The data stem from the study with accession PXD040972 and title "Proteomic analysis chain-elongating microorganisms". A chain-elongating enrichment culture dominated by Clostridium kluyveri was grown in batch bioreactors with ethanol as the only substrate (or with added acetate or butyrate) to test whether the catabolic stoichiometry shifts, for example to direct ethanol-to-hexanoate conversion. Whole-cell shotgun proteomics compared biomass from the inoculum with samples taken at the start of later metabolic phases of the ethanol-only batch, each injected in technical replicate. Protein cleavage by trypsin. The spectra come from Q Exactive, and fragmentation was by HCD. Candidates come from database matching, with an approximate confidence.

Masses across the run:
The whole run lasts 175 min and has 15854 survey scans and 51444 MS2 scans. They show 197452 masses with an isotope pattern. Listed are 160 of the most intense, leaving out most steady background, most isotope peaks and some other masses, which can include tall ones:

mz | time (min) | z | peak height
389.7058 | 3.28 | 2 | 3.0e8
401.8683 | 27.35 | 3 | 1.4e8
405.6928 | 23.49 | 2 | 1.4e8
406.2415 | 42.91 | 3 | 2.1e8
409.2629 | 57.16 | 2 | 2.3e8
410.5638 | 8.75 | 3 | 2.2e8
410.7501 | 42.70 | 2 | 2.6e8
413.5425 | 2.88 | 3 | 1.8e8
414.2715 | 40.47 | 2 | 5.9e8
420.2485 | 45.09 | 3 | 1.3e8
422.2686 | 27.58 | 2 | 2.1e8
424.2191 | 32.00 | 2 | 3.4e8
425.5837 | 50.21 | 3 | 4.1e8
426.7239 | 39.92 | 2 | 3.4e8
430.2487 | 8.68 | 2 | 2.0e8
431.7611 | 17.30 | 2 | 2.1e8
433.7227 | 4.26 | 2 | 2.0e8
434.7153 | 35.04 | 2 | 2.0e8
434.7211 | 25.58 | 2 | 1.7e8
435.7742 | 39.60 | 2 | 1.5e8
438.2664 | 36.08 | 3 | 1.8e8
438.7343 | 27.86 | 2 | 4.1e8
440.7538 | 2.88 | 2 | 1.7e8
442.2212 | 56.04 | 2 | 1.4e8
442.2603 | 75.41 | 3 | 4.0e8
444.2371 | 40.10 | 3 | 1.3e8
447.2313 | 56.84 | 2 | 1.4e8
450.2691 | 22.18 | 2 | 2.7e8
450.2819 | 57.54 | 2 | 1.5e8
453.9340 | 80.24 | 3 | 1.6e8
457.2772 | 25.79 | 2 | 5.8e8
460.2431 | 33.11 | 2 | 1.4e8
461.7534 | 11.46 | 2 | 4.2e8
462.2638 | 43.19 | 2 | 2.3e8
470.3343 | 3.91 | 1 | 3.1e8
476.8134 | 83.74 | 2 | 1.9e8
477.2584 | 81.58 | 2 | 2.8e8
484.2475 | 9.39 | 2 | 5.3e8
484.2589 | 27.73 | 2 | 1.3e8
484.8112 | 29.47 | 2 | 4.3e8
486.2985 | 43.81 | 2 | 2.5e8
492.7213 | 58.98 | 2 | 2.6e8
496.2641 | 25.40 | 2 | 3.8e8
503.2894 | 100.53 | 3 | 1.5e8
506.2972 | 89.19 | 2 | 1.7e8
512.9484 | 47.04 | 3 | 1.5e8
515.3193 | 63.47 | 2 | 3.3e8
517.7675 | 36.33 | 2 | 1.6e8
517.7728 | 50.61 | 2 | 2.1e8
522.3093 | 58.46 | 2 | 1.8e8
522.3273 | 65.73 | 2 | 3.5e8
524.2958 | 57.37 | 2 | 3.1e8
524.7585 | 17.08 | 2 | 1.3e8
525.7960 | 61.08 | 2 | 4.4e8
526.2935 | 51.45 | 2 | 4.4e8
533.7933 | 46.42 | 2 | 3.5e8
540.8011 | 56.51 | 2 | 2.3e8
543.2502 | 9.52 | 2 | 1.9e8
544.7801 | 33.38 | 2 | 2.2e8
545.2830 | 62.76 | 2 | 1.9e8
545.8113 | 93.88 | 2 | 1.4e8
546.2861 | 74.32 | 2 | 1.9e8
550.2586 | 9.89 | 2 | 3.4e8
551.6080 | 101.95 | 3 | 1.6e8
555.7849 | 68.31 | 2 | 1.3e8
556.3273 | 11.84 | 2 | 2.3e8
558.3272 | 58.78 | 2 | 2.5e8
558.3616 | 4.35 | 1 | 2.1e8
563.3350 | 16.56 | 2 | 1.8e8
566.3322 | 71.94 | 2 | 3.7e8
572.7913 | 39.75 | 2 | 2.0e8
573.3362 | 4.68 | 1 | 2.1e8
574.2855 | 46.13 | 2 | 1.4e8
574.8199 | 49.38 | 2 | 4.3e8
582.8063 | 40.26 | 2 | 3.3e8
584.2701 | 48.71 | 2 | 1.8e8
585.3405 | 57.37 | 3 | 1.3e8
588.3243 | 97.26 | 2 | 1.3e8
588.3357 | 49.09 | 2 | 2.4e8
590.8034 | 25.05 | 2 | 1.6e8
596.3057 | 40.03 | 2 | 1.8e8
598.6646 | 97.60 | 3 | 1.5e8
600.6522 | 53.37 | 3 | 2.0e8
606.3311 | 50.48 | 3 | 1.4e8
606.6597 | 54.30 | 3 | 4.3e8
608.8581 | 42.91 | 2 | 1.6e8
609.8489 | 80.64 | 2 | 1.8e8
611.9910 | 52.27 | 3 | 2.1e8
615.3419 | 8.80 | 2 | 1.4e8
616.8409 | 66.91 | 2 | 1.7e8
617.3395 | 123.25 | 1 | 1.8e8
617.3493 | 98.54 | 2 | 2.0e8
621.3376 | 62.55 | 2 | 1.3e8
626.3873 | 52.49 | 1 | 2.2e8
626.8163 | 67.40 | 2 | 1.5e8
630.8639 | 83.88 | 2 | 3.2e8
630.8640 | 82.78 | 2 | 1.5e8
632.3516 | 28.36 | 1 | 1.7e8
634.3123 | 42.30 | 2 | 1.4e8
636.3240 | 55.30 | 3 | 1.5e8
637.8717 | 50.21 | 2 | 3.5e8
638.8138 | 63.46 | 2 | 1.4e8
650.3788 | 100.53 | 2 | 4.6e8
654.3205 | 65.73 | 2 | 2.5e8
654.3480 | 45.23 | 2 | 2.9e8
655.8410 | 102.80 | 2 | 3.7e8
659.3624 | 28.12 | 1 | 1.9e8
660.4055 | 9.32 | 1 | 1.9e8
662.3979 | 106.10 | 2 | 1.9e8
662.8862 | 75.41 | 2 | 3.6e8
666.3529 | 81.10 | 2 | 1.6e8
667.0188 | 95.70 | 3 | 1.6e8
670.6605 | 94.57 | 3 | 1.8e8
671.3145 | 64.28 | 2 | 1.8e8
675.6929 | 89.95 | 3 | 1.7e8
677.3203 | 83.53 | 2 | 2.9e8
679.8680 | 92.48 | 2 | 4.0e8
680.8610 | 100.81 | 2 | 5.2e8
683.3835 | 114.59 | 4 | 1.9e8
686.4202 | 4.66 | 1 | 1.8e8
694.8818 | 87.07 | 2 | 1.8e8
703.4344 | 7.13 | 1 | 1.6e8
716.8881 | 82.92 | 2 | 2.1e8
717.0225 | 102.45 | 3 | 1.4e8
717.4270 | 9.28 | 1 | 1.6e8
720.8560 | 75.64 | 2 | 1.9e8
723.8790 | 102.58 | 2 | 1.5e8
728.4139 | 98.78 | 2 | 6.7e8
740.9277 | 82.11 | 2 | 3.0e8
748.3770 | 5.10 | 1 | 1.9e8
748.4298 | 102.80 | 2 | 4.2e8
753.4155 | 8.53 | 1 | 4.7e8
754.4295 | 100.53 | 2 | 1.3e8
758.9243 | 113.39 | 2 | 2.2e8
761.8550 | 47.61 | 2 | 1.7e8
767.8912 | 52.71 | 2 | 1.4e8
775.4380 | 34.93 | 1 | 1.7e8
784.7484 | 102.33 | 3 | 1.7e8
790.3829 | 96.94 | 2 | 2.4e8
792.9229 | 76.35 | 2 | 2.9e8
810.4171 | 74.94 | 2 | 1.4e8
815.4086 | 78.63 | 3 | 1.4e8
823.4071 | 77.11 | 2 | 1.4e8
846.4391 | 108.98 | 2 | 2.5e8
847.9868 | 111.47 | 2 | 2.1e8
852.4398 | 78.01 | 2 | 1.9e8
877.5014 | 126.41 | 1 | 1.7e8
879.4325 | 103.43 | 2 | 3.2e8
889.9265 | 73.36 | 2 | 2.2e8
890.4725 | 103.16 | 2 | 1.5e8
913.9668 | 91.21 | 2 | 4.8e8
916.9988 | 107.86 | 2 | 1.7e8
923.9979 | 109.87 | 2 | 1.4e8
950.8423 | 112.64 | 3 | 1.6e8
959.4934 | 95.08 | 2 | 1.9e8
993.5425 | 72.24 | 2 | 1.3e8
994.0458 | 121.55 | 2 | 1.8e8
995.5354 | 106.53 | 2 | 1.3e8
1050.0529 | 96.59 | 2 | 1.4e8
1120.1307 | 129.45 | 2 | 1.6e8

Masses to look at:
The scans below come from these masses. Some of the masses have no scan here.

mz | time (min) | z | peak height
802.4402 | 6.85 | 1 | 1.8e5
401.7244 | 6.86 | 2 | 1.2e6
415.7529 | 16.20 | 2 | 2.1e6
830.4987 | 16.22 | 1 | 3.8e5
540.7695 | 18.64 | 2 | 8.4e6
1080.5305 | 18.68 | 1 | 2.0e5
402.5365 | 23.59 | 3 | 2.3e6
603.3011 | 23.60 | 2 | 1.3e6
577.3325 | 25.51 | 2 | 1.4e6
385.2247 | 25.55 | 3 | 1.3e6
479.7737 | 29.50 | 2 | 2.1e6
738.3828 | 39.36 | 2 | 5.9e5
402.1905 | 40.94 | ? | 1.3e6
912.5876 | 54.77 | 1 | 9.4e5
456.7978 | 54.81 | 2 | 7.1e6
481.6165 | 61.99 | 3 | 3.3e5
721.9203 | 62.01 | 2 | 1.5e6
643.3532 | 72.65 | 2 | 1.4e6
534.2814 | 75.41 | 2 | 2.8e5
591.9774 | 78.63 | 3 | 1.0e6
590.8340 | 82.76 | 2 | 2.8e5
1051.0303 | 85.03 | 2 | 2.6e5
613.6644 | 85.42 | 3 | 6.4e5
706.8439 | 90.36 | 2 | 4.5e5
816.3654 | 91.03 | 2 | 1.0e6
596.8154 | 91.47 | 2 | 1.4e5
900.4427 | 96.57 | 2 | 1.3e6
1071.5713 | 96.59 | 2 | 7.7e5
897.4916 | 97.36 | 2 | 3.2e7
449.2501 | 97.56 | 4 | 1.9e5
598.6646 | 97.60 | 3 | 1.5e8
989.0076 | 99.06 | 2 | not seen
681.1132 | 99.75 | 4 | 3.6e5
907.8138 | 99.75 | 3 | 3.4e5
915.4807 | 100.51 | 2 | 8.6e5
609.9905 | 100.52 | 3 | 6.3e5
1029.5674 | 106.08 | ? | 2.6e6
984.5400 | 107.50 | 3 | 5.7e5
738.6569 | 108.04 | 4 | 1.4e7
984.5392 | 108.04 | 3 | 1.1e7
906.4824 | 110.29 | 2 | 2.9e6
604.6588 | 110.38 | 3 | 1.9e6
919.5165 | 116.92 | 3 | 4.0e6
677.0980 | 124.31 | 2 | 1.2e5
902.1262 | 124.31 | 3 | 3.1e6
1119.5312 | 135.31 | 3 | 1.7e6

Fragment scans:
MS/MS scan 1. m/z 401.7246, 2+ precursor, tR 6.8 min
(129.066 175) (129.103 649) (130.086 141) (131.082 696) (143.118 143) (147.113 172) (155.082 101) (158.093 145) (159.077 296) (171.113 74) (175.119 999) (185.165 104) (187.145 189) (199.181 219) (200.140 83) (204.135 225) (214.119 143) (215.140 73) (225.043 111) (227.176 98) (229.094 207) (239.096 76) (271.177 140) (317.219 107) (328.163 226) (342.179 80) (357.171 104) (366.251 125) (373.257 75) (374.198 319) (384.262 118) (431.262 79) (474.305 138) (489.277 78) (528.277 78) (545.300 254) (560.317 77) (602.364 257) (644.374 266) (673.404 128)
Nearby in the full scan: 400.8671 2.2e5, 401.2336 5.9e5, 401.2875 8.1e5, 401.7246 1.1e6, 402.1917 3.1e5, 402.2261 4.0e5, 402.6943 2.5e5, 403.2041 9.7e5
Peptide call: SAVNNIGK
Reliability: near certain, 99%
What each peak is:
y(1)-H2O	129.103
y(1)-NH3	130.086
a(2)	131.082
y(1)	147.113
b(2)	159.077
y(2)	204.135
y(3)	317.219
int(VNN)	328.163
int(NNI)	342.179
y(4)	431.262
y(5)-NH3	528.277
y(5)	545.300
y(6)	644.374

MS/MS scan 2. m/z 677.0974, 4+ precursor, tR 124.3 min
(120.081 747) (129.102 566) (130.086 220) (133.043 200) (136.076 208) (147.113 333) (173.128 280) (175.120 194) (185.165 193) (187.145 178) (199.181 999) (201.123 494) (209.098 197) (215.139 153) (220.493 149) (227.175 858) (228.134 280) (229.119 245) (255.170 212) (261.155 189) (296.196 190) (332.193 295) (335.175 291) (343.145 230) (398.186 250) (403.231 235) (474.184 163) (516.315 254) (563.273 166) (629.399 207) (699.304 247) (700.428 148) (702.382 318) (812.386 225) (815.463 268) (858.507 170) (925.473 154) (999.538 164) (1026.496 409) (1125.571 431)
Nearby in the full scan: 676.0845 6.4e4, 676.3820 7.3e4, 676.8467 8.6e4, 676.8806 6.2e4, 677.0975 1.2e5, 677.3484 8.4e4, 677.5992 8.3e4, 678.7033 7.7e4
Peptide call: VSC[Carbamidomethyl]GDSIILGNAC[Carbamidomethyl]GASLTLLDALAANK via the M+1 peak
Reliability: very likely, 85%
What each peak is:
y(1)-H2O	129.102
y(1)-NH3	130.086
imm. C(cam)	133.043
y(1)	147.113
y(2)	261.155
y(3)	332.193
y(4)	403.231
y(5)	516.315
y(7)	702.382
y(8)	815.463

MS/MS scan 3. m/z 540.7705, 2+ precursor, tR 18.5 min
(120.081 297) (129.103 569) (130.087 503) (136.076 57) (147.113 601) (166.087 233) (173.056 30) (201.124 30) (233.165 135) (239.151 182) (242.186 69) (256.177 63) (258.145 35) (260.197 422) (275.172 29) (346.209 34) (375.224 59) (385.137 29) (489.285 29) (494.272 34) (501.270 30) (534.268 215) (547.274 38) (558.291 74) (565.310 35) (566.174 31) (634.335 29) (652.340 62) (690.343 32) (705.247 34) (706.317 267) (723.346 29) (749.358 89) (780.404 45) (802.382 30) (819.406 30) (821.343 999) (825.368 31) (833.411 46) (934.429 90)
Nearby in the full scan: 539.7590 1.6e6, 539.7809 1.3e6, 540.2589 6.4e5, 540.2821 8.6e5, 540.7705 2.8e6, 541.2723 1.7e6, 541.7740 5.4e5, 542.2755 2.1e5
Peptide call: VRYDGDDLK
Reliability: near certain, 99%
What each peak is:
y(1)-H2O	129.103
y(1)-NH3	130.087
imm. Y	136.076
y(1)	147.113
int(DG)	173.056
b(2)-NH3	239.151
y(2)-H2O	242.186
b(2)	256.177
y(2)	260.197
y(3)	375.224
b(4)	534.268
y(5)	547.274
b(6)	706.317
b(7)	821.343
y(7)	825.368
b(8)	934.429

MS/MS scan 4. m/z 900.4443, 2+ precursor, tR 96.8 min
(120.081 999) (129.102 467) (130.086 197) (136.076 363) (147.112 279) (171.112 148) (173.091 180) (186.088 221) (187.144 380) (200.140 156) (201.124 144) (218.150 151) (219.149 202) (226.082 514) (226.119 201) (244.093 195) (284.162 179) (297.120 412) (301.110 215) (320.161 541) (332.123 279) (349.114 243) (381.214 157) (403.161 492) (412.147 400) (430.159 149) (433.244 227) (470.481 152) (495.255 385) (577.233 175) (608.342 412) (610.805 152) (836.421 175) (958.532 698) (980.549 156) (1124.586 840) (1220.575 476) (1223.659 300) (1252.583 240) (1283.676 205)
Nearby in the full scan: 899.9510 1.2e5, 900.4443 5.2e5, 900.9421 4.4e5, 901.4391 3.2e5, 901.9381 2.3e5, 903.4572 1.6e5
Peptide call: ENADFVGSTSAIINYAK
Reliability: near certain, 99%
What each peak is:
imm. F	120.081
y(1)-H2O	129.102
y(1)-NH3	130.086
imm. Y	136.076
y(1)	147.112
int(NA)	186.088
y(2)-H2O	200.140
y(2)-NH3	201.124
y(2)	218.150
b(2)-H2O	226.082
b(2)	244.093
b(3)-H2O	297.120
y(3)	381.214
b(4)-H2O	412.147
b(4)	430.159
y(4)	495.255
b(5)	577.233
y(5)	608.342
y(9)	980.549
y(11)	1124.586
y(12)	1223.659

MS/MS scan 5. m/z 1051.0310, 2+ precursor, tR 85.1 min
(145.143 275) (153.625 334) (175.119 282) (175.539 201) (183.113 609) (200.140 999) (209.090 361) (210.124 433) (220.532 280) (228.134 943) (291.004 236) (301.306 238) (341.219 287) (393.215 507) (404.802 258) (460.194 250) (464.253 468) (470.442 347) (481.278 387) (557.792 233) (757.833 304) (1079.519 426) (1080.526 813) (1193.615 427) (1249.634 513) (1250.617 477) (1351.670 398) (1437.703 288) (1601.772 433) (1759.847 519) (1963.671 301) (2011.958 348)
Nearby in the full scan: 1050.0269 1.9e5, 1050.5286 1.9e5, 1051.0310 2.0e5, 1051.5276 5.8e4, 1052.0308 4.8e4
Peptide call: QVISAYSTGITETSC[Carbamidomethyl]VNLR via the M+2 peak
Reliability: very likely, 90%
What each peak is:
y(1)	175.119
a(2)	200.140
b(2)-H2O	210.124
b(2)	228.134
b(3)	341.219
b(5)-H2O	481.278
y(9)	1079.519
y(9) 13C	1080.526
y(11)	1249.634
b(12)	1250.617
b(13)	1351.670
y(13)	1437.703

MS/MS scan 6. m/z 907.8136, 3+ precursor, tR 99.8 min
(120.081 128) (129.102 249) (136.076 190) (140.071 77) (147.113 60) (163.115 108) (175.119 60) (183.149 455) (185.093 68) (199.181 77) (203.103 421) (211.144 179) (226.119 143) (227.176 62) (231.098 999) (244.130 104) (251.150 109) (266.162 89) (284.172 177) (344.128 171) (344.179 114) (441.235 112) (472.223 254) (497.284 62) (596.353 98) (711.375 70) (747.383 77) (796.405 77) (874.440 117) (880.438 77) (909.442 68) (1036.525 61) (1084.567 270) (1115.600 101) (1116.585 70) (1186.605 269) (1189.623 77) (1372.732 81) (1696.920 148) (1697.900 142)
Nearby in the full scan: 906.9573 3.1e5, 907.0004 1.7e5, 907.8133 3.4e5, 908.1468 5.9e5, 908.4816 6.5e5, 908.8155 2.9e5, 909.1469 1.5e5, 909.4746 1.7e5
Peptide call: TEIPIPMDKPQVGSILQYDVNVHK
Reliability: near certain, 99%
What each peak is:
y(1)-H2O	129.102
imm. Y	136.076
y(1)	147.113
int(IP-CO)	183.149
int(IL-CO)	199.181
a(2)	203.103
int(IP)	211.144
int(PQ)	226.119
int(IL)	227.176
b(2)	231.098
int(DK)	244.130
y(2)-H2O	266.162
y(2)	284.172
int(PMD)	344.128
b(3)	344.179
b(4)	441.235
int(PMDK)	472.223
y(4)	497.284
y(5)	596.353
y(6)	711.375
b(14)^2	747.383
y(7)	874.440
y(19)^2	1084.567
y(9)	1115.600
y(21)^2	1189.623
y(12)	1372.732
y(15)	1696.920

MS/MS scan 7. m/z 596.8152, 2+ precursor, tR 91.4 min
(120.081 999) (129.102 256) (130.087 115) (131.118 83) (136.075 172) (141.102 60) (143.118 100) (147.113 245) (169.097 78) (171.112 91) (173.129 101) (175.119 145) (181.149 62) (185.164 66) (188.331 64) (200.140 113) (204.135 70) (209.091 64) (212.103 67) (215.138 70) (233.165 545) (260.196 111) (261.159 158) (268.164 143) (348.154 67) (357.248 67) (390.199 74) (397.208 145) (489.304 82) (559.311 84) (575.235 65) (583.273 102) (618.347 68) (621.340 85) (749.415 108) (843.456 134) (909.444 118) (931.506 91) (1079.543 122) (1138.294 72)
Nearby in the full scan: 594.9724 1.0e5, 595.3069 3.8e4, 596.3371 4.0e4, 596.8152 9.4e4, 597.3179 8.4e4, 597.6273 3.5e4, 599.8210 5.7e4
Peptide call: IGLC[Carbamidomethyl]QMMVLK
Reliability: near certain, 98%
What each peak is:
y(1)-H2O	129.102
y(1)-NH3	130.087
a(2)	143.118
y(1)	147.113
b(2)	171.112
y(2)	260.196
y(5)	621.340
y(6)	749.415
y(7)	909.444
y(9)	1079.543

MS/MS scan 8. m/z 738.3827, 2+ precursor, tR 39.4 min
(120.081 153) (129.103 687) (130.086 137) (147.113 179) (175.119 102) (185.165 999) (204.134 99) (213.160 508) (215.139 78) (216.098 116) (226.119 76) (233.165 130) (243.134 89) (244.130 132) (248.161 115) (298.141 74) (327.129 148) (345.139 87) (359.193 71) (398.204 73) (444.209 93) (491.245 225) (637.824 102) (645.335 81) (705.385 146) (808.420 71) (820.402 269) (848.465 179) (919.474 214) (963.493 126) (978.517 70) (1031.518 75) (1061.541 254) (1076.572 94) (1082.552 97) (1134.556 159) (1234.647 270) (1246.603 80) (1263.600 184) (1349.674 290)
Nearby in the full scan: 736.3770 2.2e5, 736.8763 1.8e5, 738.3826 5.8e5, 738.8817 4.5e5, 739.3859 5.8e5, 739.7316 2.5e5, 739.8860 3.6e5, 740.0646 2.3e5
Peptide call: VIESQVDTINETK
Reliability: near certain, 99%
What each peak is:
y(1)-H2O	129.103
y(1)-NH3	130.086
y(1)	147.113
a(2)	185.165
b(2)	213.160
int(TI)	215.139
int(SQ)	216.098
int(IE)	243.134
y(2)	248.161
int(ESQ-H2O)	327.129
int(ESQ)	345.139
y(3)-H2O	359.193
int(ESQV)	444.209
y(4)	491.245
y(6)	705.385
y(7)	820.402
y(8)	919.474
y(10)	1134.556
y(11)	1263.600

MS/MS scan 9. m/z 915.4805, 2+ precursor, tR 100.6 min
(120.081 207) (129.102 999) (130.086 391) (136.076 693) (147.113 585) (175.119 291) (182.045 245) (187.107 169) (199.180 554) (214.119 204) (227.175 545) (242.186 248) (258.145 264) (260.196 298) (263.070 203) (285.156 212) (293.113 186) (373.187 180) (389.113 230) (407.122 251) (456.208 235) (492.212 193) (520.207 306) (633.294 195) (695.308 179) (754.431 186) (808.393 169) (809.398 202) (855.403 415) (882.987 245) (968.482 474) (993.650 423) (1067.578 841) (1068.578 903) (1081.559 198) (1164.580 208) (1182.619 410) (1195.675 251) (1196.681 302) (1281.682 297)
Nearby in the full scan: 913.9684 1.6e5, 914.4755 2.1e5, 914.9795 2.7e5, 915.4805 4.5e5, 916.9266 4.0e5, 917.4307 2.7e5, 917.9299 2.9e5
Peptide call: DM[Oxidation]SGLLKPYAAYELIK via the M+2 peak
Reliability: very likely, 90%
What each peak is:
y(1)-H2O	129.102
y(1)-NH3	130.086
imm. Y	136.076
y(1)	147.113
y(2)-H2O	242.186
int(SGL)	258.145
y(2)	260.196
b(2)	263.070
b(4)-H2O	389.113
b(4)	407.122
b(5)-CH4SO	456.208
a(5)	492.212
b(5)	520.207
b(6)	633.294
int(PYAAYE)	695.308
y(9)	1067.578
y(9) 13C	1068.578
y(10)	1195.675
y(10) 13C	1196.681

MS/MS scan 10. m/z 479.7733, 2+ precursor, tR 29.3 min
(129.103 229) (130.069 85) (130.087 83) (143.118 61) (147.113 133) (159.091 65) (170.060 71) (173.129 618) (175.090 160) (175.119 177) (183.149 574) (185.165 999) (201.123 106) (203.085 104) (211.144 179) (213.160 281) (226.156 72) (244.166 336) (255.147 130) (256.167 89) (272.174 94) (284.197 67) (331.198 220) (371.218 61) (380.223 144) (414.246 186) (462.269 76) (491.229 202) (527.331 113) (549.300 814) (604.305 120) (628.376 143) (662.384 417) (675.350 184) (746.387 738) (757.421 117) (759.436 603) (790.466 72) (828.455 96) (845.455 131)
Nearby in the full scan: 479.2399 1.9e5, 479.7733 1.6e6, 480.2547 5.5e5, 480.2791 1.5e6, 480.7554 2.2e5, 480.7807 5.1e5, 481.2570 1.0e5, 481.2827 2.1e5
Peptide call: IVAAIC[Carbamidomethyl]SPK
Reliability: near certain, 99%
What each peak is:
y(1)-H2O	129.103
y(1)-NH3	130.087
y(1)	147.113
a(2)	185.165
b(2)	213.160
y(2)-H2O	226.156
y(2)	244.166
int(AAI)	256.167
b(3)	284.197
y(3)	331.198
y(4)	491.229
y(6)	675.350
y(7)	746.387
y(8)	845.455

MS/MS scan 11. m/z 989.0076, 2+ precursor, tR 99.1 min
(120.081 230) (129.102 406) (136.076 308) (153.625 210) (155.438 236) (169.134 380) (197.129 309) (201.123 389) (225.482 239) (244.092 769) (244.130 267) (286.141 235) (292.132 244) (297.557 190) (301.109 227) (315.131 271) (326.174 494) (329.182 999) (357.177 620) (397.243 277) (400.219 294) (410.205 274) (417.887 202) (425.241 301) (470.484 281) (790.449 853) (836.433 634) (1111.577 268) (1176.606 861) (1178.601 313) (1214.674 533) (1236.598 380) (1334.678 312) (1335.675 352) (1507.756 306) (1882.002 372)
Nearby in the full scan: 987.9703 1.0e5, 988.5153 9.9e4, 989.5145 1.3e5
Peptide call: AGDIIATGTPSGVGMGFSPIK via the M+1 peak
Reliability: very likely, 90%
What each peak is:
imm. F	120.081
y(1)-H2O	129.102
b(3)	244.092
int(SGV)	244.130
int(GDI)	286.141
int(GFS)	292.132
a(4)	329.182
b(4)	357.177
y(8)	836.433
y(12)	1176.606
y(14)	1334.678
y(14) 13C	1335.675

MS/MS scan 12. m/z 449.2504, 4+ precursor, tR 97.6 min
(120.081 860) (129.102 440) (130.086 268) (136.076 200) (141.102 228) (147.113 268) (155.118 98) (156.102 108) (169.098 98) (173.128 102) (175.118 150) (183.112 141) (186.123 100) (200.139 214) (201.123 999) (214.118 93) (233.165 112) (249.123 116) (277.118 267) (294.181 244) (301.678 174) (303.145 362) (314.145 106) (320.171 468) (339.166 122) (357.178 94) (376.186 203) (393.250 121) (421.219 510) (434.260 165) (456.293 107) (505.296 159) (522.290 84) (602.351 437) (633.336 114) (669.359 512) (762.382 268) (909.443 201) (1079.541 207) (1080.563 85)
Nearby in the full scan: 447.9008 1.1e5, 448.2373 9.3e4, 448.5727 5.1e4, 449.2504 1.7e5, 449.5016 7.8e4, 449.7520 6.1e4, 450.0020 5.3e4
Peptide call: YREIAEFLGLPASTVK
Reliability: near certain, 99%
What each peak is:
imm. F	120.081
y(1)-H2O	129.102
y(1)-NH3	130.086
imm. Y	136.076
int(PA-CO)	141.102
y(1)	147.113
int(PA)	169.098
int(TV-CO)	173.128
int(TV-H2O)	183.112
int(TV)	201.123
int(EF-CO)	249.123
int(EF)	277.118
y(6)^2	301.678
b(2)-NH3	303.145
b(2)	320.171
int(PAST)	357.178
a(3)	421.219
y(4)	434.260
y(5)	505.296
y(6)	602.351
b(5)	633.336
b(6)	762.382
b(7)	909.443
b(9)	1079.541

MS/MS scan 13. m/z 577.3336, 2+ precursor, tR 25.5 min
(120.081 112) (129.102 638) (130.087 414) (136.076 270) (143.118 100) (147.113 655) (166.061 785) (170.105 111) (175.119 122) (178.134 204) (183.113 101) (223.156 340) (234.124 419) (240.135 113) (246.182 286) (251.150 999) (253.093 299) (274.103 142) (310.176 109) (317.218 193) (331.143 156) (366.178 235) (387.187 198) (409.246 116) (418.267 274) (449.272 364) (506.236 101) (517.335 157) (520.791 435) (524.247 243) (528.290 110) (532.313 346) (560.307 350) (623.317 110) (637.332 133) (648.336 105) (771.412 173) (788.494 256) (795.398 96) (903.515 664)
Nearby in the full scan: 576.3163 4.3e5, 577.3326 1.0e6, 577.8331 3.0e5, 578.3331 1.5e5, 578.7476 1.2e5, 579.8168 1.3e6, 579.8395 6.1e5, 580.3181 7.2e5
Peptide call: IHDSAIVTAVK
Reliability: near certain, 99%
What each peak is:
y(1)-H2O	129.102
y(1)-NH3	130.087
y(1)	147.113
a(2)	223.156
y(2)	246.182
b(2)	251.150
int(HD)	253.093
int(DSA)	274.103
y(3)	317.218
b(3)	366.178
int(DSAI)	387.187
y(4)	418.267
b(5)-H2O	506.236
y(5)	517.335
y(10)^2	520.791
b(5)	524.247
b(6)	637.332
y(8)	788.494
y(9)	903.515

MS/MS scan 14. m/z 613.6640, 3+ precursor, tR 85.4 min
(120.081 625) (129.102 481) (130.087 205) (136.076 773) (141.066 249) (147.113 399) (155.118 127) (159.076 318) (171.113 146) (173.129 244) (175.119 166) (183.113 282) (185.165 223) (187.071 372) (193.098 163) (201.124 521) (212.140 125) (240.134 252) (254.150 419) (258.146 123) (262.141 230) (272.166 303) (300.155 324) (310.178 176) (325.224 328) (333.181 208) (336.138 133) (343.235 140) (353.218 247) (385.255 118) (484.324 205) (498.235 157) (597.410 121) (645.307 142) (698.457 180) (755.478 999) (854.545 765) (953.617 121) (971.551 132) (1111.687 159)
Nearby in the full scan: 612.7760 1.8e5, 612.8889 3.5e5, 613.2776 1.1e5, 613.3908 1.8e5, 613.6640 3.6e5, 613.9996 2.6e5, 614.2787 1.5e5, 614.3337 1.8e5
Peptide call: GEIVGGFAHNQVLALADK
Reliability: very likely, 90%
What each peak is:
imm. F	120.081
y(1)-H2O	129.102
y(1)-NH3	130.087
y(1)	147.113
a(2)	159.076
b(2)	187.071
y(2)	262.141
b(3)	300.155
y(3)	333.181
y(9)	971.551

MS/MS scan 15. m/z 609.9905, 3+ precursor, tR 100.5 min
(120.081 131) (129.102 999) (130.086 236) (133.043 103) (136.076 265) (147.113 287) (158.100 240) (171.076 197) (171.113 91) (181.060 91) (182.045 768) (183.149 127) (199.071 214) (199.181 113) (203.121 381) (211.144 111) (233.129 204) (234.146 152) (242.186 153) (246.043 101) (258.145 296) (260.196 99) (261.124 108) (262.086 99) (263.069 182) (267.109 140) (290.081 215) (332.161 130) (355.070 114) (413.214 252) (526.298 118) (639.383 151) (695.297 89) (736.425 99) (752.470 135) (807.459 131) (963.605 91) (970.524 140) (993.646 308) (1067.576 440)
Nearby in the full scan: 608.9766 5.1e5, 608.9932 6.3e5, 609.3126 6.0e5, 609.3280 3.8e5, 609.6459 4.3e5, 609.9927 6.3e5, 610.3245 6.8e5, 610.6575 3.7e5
Peptide call: DM[Oxidation]SGLLKPYAAYELIK
Reliability: very likely, 90%
What each peak is:
y(1)-H2O	129.102
y(1)-NH3	130.086
imm. Y	136.076
y(1)	147.113
b(2)-CH4SO	199.071
y(2)-H2O	242.186
int(SGL)	258.145
y(2)	260.196
b(2)	263.069
int(PYA)	332.161
y(6)	736.425
y(7)	807.459
y(8)	970.524
y(9)	1067.576

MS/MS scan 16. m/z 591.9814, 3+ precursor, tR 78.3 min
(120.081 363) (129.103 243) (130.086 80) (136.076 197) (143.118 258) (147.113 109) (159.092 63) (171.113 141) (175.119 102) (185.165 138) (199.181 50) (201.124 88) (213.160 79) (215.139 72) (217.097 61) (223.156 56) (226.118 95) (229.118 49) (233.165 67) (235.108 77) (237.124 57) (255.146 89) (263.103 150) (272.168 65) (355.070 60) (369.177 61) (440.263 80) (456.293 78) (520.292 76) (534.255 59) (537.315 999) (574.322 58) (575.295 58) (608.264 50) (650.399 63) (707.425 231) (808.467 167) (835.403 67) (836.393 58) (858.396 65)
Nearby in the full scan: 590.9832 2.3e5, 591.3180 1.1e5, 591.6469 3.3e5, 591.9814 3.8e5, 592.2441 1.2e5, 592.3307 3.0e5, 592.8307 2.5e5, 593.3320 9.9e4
Peptide call: VAVIGSGPSGLTC[Carbamidomethyl]AGDLAK via the M+1 peak
Reliability: toss-up, 60%
What each peak is:
y(1)-H2O	129.103
y(1)-NH3	130.086
a(2)	143.118
y(1)	147.113
b(2)	171.113
y(2)-NH3	201.124
y(6)	574.322
y(8)	835.403

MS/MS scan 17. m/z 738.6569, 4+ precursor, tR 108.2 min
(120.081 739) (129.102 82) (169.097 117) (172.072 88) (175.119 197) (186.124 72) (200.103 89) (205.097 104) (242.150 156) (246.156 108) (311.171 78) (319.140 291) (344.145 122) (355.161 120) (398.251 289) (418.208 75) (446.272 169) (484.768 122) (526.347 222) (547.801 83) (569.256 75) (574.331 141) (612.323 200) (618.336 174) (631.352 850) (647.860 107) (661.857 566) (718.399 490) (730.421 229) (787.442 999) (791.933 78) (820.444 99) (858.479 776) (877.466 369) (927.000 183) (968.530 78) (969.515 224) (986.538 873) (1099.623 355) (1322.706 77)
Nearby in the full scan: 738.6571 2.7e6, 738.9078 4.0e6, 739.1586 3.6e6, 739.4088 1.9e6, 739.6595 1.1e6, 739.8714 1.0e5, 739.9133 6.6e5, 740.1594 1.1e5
Peptide call: RAGIKPEQVDEVIFGNVIQAGVGQSLAR
Reliability: near certain, 99%
What each peak is:
imm. F	120.081
int(GN)	172.072
y(1)	175.119
int(QA)	200.103
int(FG)	205.097
int(IQ)	242.150
y(2)	246.156
int(FGN)	319.140
int(VDE)	344.145
int(PEQ)	355.161
b(4)	398.251
int(FGNV)	418.208
y(4)	446.272
y(10)-H2O^2	484.768
b(5)	526.347
b(10)^2	547.801
int(PEQVD)	569.256
y(5)	574.331
b(11)^2	612.323
b(17)^3	618.336
y(6)	631.352
y(13)-H2O^2	647.860
b(12)^2	661.857
b(13)^2	718.399
y(7)	730.421
y(8)	787.442
b(14)^2	791.933
b(15)^2	820.444
y(9)	858.479
b(16)^2	877.466
b(17)^2	927.000
y(10)-H2O	968.530
y(10)-NH3	969.515
y(10)	986.538
y(11)	1099.623
b(12)	1322.706

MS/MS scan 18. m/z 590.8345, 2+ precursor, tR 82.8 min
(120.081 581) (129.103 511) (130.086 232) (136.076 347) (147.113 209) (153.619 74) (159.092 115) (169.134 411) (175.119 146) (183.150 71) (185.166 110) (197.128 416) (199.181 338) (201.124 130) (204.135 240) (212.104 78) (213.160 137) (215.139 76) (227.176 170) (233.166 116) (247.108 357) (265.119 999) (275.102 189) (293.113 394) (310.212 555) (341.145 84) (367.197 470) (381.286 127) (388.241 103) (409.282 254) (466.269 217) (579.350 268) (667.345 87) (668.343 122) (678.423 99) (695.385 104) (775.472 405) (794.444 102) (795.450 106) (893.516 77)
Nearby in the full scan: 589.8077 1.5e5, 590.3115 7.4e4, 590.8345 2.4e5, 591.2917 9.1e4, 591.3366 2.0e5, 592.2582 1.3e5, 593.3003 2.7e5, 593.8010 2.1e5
Peptide call: EYIPVLVYGK
Reliability: near certain, 99%
What each peak is:
y(1)-H2O	129.103
y(1)-NH3	130.086
imm. Y	136.076
y(1)	147.113
int(PV-CO)	169.134
int(VL-CO)	185.166
int(PV)	197.128
y(2)	204.135
int(VL)	213.160
a(2)	265.119
b(2)-H2O	275.102
b(2)	293.113
int(IPV)	310.212
y(3)	367.197
y(7)^2	388.241
int(PVLV)	409.282
y(4)	466.269
y(5)	579.350
y(6)	678.423
y(7)	775.472

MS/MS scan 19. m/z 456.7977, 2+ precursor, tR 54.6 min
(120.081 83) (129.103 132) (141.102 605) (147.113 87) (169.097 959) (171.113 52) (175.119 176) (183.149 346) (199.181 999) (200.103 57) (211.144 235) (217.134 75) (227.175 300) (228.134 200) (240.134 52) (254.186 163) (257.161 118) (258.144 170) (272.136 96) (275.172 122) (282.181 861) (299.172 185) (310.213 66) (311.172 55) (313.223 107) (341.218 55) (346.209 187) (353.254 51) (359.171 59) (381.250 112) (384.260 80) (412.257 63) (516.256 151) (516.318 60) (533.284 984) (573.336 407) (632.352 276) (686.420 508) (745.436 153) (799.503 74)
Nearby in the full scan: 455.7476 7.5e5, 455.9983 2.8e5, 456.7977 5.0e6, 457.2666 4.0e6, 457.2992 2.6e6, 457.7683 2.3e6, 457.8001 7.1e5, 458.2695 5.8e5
Peptide call: LLLGGLAQK
Reliability: near certain, 99%
What each peak is:
y(1)-H2O	129.103
y(1)	147.113
a(2)	199.181
b(2)	227.175
int(LGG)	228.134
y(2)-H2O	257.161
y(2)-NH3	258.144
y(2)	275.172
int(GGLA)	299.172
int(LLGG)	341.218
y(3)	346.209
y(5)	516.318
y(6)	573.336
y(7)	686.420
y(8)	799.503

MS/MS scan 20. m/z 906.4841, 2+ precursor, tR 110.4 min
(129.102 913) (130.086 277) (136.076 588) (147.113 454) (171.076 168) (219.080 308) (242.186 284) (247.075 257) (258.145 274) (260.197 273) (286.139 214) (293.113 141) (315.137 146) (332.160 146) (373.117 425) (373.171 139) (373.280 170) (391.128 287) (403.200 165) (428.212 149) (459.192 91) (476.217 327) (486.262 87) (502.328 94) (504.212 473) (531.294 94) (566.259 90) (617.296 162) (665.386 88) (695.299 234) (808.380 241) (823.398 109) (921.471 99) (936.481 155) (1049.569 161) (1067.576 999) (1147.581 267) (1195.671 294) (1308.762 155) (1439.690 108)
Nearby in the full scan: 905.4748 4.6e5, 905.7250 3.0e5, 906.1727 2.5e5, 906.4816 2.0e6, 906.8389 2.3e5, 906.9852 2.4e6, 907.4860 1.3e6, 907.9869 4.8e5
Compared with scan 15, the neutral mass is about 16.00 Da lighter. Shared peaks include scan 15's y(1), y(2) and y(9). Moved by the same mass: that scan's b(2) to 247.075.
Peptide call: DMSGLLKPYAAYELIK
Reliability: near certain, 99%
What each peak is:
y(1)-H2O	129.102
y(1)-NH3	130.086
imm. Y	136.076
y(1)	147.113
a(2)	219.080
y(2)-H2O	242.186
b(2)	247.075
int(SGL)	258.145
y(2)	260.197
int(YE)	293.113
int(PYA)	332.160
b(4)-H2O	373.117
y(3)	373.280
b(4)	391.128
int(PYAA)	403.200
a(5)	476.217
y(4)	502.328
b(5)	504.212
int(PYAAY)	566.259
b(6)	617.296
y(5)	665.386
int(PYAAYE)	695.299
y(9)-H2O	1049.569
y(9)	1067.576
b(11)	1147.581
y(10)	1195.671
y(11)	1308.762
b(13)	1439.690

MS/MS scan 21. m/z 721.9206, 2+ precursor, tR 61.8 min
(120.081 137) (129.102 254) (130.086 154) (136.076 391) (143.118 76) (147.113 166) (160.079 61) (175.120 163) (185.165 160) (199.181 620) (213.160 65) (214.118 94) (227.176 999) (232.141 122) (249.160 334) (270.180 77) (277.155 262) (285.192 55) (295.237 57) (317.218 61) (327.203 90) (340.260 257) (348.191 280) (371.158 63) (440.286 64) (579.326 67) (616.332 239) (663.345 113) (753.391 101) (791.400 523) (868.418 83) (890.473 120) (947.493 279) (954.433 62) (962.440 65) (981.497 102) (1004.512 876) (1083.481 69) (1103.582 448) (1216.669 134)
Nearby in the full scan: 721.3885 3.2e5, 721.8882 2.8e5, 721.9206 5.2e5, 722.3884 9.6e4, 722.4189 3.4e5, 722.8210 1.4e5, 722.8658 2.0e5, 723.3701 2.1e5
Peptide call: ILIVGGVAGGASTATR
Reliability: near certain, 99%
What each peak is:
y(1)	175.120
int(IV-CO)	185.165
a(2)	199.181
int(IV)	213.160
int(VGG)	214.118
b(2)	227.176
int(IVG)	270.180
int(IVGG)	327.203
b(3)	340.260
y(7)	663.345
y(9)	791.400
y(10)	890.473
y(11)	947.493
y(12)	1004.512
y(13)	1103.582
y(14)	1216.669

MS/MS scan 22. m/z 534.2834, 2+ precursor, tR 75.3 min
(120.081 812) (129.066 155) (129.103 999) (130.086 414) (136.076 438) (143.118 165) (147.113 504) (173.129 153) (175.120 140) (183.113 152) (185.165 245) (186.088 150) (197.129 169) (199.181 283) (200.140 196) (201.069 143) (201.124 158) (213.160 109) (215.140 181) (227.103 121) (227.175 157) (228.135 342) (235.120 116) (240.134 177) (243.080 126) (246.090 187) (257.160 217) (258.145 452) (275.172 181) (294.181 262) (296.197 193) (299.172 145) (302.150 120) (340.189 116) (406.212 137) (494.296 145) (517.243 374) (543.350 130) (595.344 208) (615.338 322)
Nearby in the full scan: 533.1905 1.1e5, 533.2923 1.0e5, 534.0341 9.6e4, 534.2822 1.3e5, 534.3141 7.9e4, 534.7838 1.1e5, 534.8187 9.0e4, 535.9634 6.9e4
Peptide call: MNNLTSIFK
Reliability: near certain, 99%
What each peak is:
imm. F	120.081
y(1)-H2O	129.103
y(1)-NH3	130.086
y(1)	147.113
b(2)	246.090
y(2)	294.181
y(4)	494.296
y(5)	595.344

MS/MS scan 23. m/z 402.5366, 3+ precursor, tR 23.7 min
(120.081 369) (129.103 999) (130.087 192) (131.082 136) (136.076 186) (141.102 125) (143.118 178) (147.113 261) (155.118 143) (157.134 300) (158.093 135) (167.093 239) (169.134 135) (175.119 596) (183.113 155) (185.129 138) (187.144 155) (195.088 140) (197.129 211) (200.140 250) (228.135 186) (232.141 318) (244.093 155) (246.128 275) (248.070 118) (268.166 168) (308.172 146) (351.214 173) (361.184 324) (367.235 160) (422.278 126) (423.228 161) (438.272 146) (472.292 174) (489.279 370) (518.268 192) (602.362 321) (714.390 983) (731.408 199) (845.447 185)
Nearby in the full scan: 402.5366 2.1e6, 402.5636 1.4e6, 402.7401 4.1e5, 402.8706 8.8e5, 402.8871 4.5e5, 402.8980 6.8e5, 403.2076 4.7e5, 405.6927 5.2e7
Peptide call: SC[Carbamidomethyl]LNELKEGR
Reliability: near certain, 99%
What each peak is:
y(1)-NH3	158.093
y(1)	175.119
y(2)	232.141
b(2)	248.070
y(3)	361.184
y(7)^2	423.228
y(4)	489.279
y(5)	602.362
y(6)	731.408
y(7)	845.447

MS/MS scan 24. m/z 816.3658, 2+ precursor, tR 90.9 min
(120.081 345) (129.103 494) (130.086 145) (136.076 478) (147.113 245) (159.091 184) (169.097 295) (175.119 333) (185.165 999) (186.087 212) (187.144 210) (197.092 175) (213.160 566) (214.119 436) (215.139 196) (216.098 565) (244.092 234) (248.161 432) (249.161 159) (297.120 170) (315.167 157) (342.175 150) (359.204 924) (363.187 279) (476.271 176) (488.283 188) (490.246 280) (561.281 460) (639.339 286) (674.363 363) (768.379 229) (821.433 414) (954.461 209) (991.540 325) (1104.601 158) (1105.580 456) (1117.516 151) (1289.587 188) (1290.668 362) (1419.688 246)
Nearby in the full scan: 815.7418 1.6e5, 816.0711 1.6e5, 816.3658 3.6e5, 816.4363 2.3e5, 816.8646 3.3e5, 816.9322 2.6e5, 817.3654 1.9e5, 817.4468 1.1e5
Peptide call: VNEGDYWEYIDTK
Reliability: near certain, 99%
What each peak is:
y(1)-H2O	129.103
y(1)-NH3	130.086
imm. Y	136.076
y(1)	147.113
imm. W	159.091
b(2)-NH3	197.092
b(2)	214.119
y(2)	248.161
a(3)	315.167
y(3)	363.187
y(4)	476.271
y(5)	639.339
y(6)	768.379
y(7)	954.461
y(8)	1117.516
y(10)	1289.587
Further peaks fit a co-eluting peptide: VIEGQNGLFIAMPSR/2 at m/z 816.43, with y(1) 175.119, b(2) 213.160, y(3) 359.204, y(4) 490.246, y(5) 561.281, y(6) 674.363, y(7) 821.433, y(9) 991.540, y(10) 1105.580, y(12) 1290.668

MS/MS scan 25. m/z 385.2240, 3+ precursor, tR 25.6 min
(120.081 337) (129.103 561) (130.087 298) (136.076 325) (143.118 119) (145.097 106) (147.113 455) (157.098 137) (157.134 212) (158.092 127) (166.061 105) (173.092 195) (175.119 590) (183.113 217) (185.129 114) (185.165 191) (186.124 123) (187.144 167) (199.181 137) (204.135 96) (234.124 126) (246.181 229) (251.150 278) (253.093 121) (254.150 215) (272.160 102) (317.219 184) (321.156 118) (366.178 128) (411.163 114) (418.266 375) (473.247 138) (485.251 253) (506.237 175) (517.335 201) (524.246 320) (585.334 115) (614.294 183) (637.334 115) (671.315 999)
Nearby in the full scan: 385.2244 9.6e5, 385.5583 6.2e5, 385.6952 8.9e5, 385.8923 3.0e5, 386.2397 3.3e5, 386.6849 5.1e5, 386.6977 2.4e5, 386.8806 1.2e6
Same neutral mass as scan 13, in a different charge state and at about the same time. The peaks in common include that scan's b(3), b(5), b(6), y(1), y(2), y(3), y(4) and y(5).
Peptide call: IHDSAIVTAVK
Reliability: near certain, 99%
What each peak is:
y(1)-H2O	129.103
y(1)-NH3	130.087
y(1)	147.113
y(2)	246.181
b(2)	251.150
int(SAI-H2O)	254.150
int(SAI)	272.160
y(3)	317.219
b(3)	366.178
int(HDSA)	411.163
y(4)	418.266
b(5)-H2O	506.237
y(5)	517.335
b(5)	524.246
b(6)	637.334

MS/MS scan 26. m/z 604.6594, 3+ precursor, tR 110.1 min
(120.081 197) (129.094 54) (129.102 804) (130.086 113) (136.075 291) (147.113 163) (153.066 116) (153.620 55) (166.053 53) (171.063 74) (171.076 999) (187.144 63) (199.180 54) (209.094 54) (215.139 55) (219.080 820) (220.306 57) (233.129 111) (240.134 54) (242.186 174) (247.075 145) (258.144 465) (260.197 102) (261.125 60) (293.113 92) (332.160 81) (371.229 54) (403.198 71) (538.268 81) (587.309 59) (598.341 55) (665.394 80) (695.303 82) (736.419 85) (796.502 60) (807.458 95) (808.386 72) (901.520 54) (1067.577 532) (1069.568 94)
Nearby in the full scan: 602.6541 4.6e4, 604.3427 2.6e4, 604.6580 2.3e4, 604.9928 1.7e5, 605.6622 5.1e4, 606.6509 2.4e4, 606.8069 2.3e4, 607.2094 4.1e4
The same neutral mass as scan 20, at another charge and at about the same time. Shared peaks include scan 20's b(2), y(1), y(2), y(5) and y(9).
Peptide call: DMSGLLKPYAAYELIK
Reliability: near certain, 99%
What each peak is:
y(1)-H2O	129.102
y(1)-NH3	130.086
imm. Y	136.075
y(1)	147.113
y(3)^2	187.144
a(2)	219.080
int(SGL-H2O)	240.134
y(2)-H2O	242.186
b(2)	247.075
int(SGL)	258.144
y(2)	260.197
int(PYA)	332.160
int(SGLL)	371.229
int(PYAA)	403.198
y(10)^2	598.341
y(5)	665.394
int(PYAAYE)	695.303
y(6)	736.419
y(7)	807.458
y(9)	1067.577

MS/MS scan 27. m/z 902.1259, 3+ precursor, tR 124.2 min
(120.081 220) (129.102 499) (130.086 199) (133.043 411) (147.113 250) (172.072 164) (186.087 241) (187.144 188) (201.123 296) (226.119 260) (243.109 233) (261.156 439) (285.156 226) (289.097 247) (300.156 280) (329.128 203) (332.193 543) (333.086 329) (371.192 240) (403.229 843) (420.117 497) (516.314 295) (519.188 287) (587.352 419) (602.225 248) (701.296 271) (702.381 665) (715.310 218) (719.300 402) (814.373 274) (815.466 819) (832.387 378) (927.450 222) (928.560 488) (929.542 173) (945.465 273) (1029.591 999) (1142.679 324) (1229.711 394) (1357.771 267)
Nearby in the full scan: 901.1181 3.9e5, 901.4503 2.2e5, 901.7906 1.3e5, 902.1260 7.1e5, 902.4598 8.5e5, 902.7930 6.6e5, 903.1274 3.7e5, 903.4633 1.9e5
Peptide call: VSC[Carbamidomethyl]GDSIILGNAC[Carbamidomethyl]GASLTLLDALAANK
Reliability: near certain, 99%
What each peak is:
y(1)-H2O	129.102
y(1)-NH3	130.086
imm. C(cam)	133.043
y(1)	147.113
int(GN)	172.072
int(NA)	186.087
int(SI)	201.123
int(GNA)	243.109
y(2)	261.156
int(LGN)	285.156
int(AC[Carbamidomethyl]G)	289.097
int(LDA)	300.156
b(3)-H2O	329.128
y(3)	332.193
int(C[Carbamidomethyl]GD)	333.086
int(DALA)	371.192
y(4)	403.229
int(SC[Carbamidomethyl]GD)	420.117
y(5)	516.314
b(5)	519.188
y(6)	587.352
b(7)-H2O	701.296
y(7)	702.381
b(7)	719.300
b(8)-H2O	814.373
y(8)	815.466
b(8)	832.387
b(9)	945.465
y(10)	1029.591
y(11)	1142.679
y(12)	1229.711
y(14)	1357.771

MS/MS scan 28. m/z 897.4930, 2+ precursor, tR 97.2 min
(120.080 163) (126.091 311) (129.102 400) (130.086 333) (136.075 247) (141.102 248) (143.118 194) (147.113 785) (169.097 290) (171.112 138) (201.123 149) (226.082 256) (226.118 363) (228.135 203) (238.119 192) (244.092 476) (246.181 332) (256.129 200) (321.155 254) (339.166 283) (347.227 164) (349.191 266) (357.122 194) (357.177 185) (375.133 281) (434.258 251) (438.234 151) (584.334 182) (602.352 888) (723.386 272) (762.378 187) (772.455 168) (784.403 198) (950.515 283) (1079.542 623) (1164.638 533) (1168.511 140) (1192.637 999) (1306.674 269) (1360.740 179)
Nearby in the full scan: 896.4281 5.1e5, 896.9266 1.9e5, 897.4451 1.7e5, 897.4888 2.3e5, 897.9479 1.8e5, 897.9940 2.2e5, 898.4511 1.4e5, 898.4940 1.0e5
Same neutral mass as scan 12, in a different charge state and at about the same time. The peaks in common include scan 12's b(6), b(9), y(1), y(4) and y(6).
Peptide call: YREIAEFLGLPASTVK
Reliability: near certain, 99%
What each peak is:
imm. F	120.080
y(1)-H2O	129.102
y(1)-NH3	130.086
imm. Y	136.075
int(PA-CO)	141.102
int(LG-CO)	143.118
y(1)	147.113
int(PA)	169.097
int(LG)	171.112
int(TV)	201.123
int(PAS-H2O)	238.119
y(2)	246.181
int(PAS)	256.129
y(3)	347.227
int(PAST)	357.177
y(4)	434.258
y(6)-H2O	584.334
y(6)	602.352
b(6)	762.378
y(8)	772.455
b(9)	1079.542
a(10)	1164.638
b(10)	1192.637
b(12)	1360.740

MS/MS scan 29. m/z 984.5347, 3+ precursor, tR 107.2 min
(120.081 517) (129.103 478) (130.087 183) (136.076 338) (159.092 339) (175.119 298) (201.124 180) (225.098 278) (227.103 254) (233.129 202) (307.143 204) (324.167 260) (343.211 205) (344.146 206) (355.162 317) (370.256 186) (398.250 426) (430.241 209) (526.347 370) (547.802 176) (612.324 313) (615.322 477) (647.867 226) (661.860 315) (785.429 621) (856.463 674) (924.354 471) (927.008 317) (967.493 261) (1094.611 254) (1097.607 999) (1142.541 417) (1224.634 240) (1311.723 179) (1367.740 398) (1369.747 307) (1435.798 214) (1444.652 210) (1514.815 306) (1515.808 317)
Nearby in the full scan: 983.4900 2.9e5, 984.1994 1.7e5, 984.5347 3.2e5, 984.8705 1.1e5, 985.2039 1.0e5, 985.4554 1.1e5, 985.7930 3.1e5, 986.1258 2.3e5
The same neutral mass as scan 17, in a different charge state. Recurring here: that scan's b(4), b(5), b(10)^2, b(11)^2, b(12)^2, b(17)^2 and y(1).
Peptide call: RAGIKPEQVDEVIFGNVIQAGVGQSLAR
Reliability: very likely, 90%
What each peak is:
imm. F	120.081
y(1)	175.119
int(VDE)	344.146
int(PEQ)	355.162
a(4)	370.256
b(4)	398.250
b(5)	526.347
b(10)^2	547.802
b(11)^2	612.324
y(13)-H2O^2	647.867
b(12)^2	661.860
b(17)^2	927.008
b(10)	1094.611
y(14)	1369.747
b(13)	1435.798

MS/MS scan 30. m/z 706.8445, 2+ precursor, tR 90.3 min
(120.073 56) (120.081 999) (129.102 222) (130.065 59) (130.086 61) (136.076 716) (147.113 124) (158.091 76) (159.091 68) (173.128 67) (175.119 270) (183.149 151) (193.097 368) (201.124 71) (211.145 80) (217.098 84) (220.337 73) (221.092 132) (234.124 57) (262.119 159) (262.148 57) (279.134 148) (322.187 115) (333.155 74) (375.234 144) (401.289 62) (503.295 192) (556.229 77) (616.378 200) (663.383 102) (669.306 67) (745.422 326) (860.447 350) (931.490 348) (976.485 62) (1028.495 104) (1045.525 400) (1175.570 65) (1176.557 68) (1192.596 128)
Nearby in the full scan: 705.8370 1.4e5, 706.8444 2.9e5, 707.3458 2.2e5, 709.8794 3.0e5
Peptide call: GYFNADELQSLR
Reliability: near certain, 99%
What each peak is:
imm. F	120.081
imm. Y	136.076
y(1)-NH3	158.091
int(SL-CO)	173.128
y(1)	175.119
a(2)	193.097
int(SL)	201.124
b(2)	221.092
int(FN-CO)	234.124
int(FN)	262.119
int(FNA)	333.155
y(3)	375.234
y(4)	503.295
y(5)	616.378
y(6)	745.422
y(7)	860.447
y(8)	931.490
y(9)-NH3	1028.495
y(9)	1045.525
y(10)-NH3	1175.570
y(10)	1192.596

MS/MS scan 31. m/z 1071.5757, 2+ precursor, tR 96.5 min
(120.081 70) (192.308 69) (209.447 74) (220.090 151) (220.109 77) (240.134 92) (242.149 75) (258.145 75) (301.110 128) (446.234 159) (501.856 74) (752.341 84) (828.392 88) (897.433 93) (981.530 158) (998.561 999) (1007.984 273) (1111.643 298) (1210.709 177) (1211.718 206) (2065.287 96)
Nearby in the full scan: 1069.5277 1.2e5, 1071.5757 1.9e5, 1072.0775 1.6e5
Peptide call: GSIQTDGSSVVLPGIATLNNAK
Reliability: toss-up, 60%
What each peak is:
b(3)-H2O	240.134
int(IQ)	242.149
b(3)	258.145
y(4)	446.234
y(10)-NH3	981.530
y(10)	998.561
y(11)	1111.643
y(12)	1210.709
y(12) 13C	1211.718

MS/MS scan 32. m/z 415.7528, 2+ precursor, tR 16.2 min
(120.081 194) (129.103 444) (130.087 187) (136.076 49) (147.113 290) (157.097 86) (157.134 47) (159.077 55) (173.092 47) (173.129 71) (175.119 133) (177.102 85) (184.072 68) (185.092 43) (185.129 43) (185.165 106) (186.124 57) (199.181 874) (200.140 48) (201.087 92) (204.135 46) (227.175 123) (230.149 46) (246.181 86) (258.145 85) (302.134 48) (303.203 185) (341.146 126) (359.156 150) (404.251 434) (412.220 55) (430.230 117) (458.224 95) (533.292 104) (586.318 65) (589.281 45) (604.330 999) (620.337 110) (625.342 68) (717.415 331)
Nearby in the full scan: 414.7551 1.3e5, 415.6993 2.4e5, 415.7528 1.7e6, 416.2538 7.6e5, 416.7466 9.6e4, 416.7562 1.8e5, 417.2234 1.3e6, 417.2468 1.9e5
Peptide call: IIAETGVK
Reliability: near certain, 99%
What each peak is:
y(1)-H2O	129.103
y(1)-NH3	130.087
y(1)	147.113
int(GV)	157.097
int(IA-CO)	157.134
int(TG)	159.077
int(AE-CO)	173.092
int(IA)	185.129
a(2)	199.181
int(AE)	201.087
b(2)	227.175
y(2)	246.181
y(5)-H2O^2	258.145
int(AET)	302.134
y(3)	303.203
int(AETG)	359.156
y(4)	404.251
y(5)	533.292
y(6)-H2O	586.318
y(6)	604.330
y(7)	717.415

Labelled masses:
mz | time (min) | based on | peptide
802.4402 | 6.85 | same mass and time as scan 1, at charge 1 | SAVNNIGK
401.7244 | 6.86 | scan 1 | SAVNNIGK
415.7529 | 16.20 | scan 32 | IIAETGVK
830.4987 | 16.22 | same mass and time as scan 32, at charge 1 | IIAETGVK
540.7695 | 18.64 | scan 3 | VRYDGDDLK
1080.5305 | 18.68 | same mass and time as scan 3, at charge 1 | VRYDGDDLK
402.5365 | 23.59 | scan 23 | SC[Carbamidomethyl]LNELKEGR
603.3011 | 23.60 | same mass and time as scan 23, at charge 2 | SC[Carbamidomethyl]LNELKEGR
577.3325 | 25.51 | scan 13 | IHDSAIVTAVK
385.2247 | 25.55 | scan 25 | IHDSAIVTAVK
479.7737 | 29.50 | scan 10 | IVAAIC[Carbamidomethyl]SPK
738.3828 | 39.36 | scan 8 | VIESQVDTINETK
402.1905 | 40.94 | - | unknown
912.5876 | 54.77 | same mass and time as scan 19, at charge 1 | LLLGGLAQK
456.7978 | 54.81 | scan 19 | LLLGGLAQK
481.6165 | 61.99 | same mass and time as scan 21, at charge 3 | ILIVGGVAGGASTATR
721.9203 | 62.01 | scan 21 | ILIVGGVAGGASTATR
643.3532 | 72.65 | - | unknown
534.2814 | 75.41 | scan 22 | MNNLTSIFK
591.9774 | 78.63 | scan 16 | VAVIGSGPSGLTC[Carbamidomethyl]AGDLAK via the M+1 peak (uncertain)
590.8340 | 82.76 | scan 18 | EYIPVLVYGK
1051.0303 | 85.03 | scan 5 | QVISAYSTGITETSC[Carbamidomethyl]VNLR via the M+2 peak
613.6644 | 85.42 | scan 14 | GEIVGGFAHNQVLALADK
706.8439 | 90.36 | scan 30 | GYFNADELQSLR
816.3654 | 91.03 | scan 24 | VNEGDYWEYIDTK
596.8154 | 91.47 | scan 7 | IGLC[Carbamidomethyl]QMMVLK
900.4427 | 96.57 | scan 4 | ENADFVGSTSAIINYAK
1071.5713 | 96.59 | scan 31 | GSIQTDGSSVVLPGIATLNNAK (uncertain)
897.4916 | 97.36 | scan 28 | YREIAEFLGLPASTVK
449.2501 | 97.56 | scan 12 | YREIAEFLGLPASTVK
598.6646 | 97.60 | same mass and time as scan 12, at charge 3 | YREIAEFLGLPASTVK
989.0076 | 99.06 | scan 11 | AGDIIATGTPSGVGMGFSPIK via the M+1 peak
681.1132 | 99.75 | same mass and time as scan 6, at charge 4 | TEIPIPMDKPQVGSILQYDVNVHK
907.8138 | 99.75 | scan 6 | TEIPIPMDKPQVGSILQYDVNVHK
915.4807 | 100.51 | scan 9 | DM[Oxidation]SGLLKPYAAYELIK via the M+2 peak
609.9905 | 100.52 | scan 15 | DM[Oxidation]SGLLKPYAAYELIK
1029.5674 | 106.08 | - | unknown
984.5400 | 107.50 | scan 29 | RAGIKPEQVDEVIFGNVIQAGVGQSLAR
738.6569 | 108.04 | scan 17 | RAGIKPEQVDEVIFGNVIQAGVGQSLAR
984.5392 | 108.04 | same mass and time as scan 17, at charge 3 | RAGIKPEQVDEVIFGNVIQAGVGQSLAR
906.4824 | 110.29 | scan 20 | DMSGLLKPYAAYELIK
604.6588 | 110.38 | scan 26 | DMSGLLKPYAAYELIK
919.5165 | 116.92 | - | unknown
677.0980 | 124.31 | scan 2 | VSC[Carbamidomethyl]GDSIILGNAC[Carbamidomethyl]GASLTLLDALAANK via the M+1 peak
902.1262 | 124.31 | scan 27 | VSC[Carbamidomethyl]GDSIILGNAC[Carbamidomethyl]GASLTLLDALAANK
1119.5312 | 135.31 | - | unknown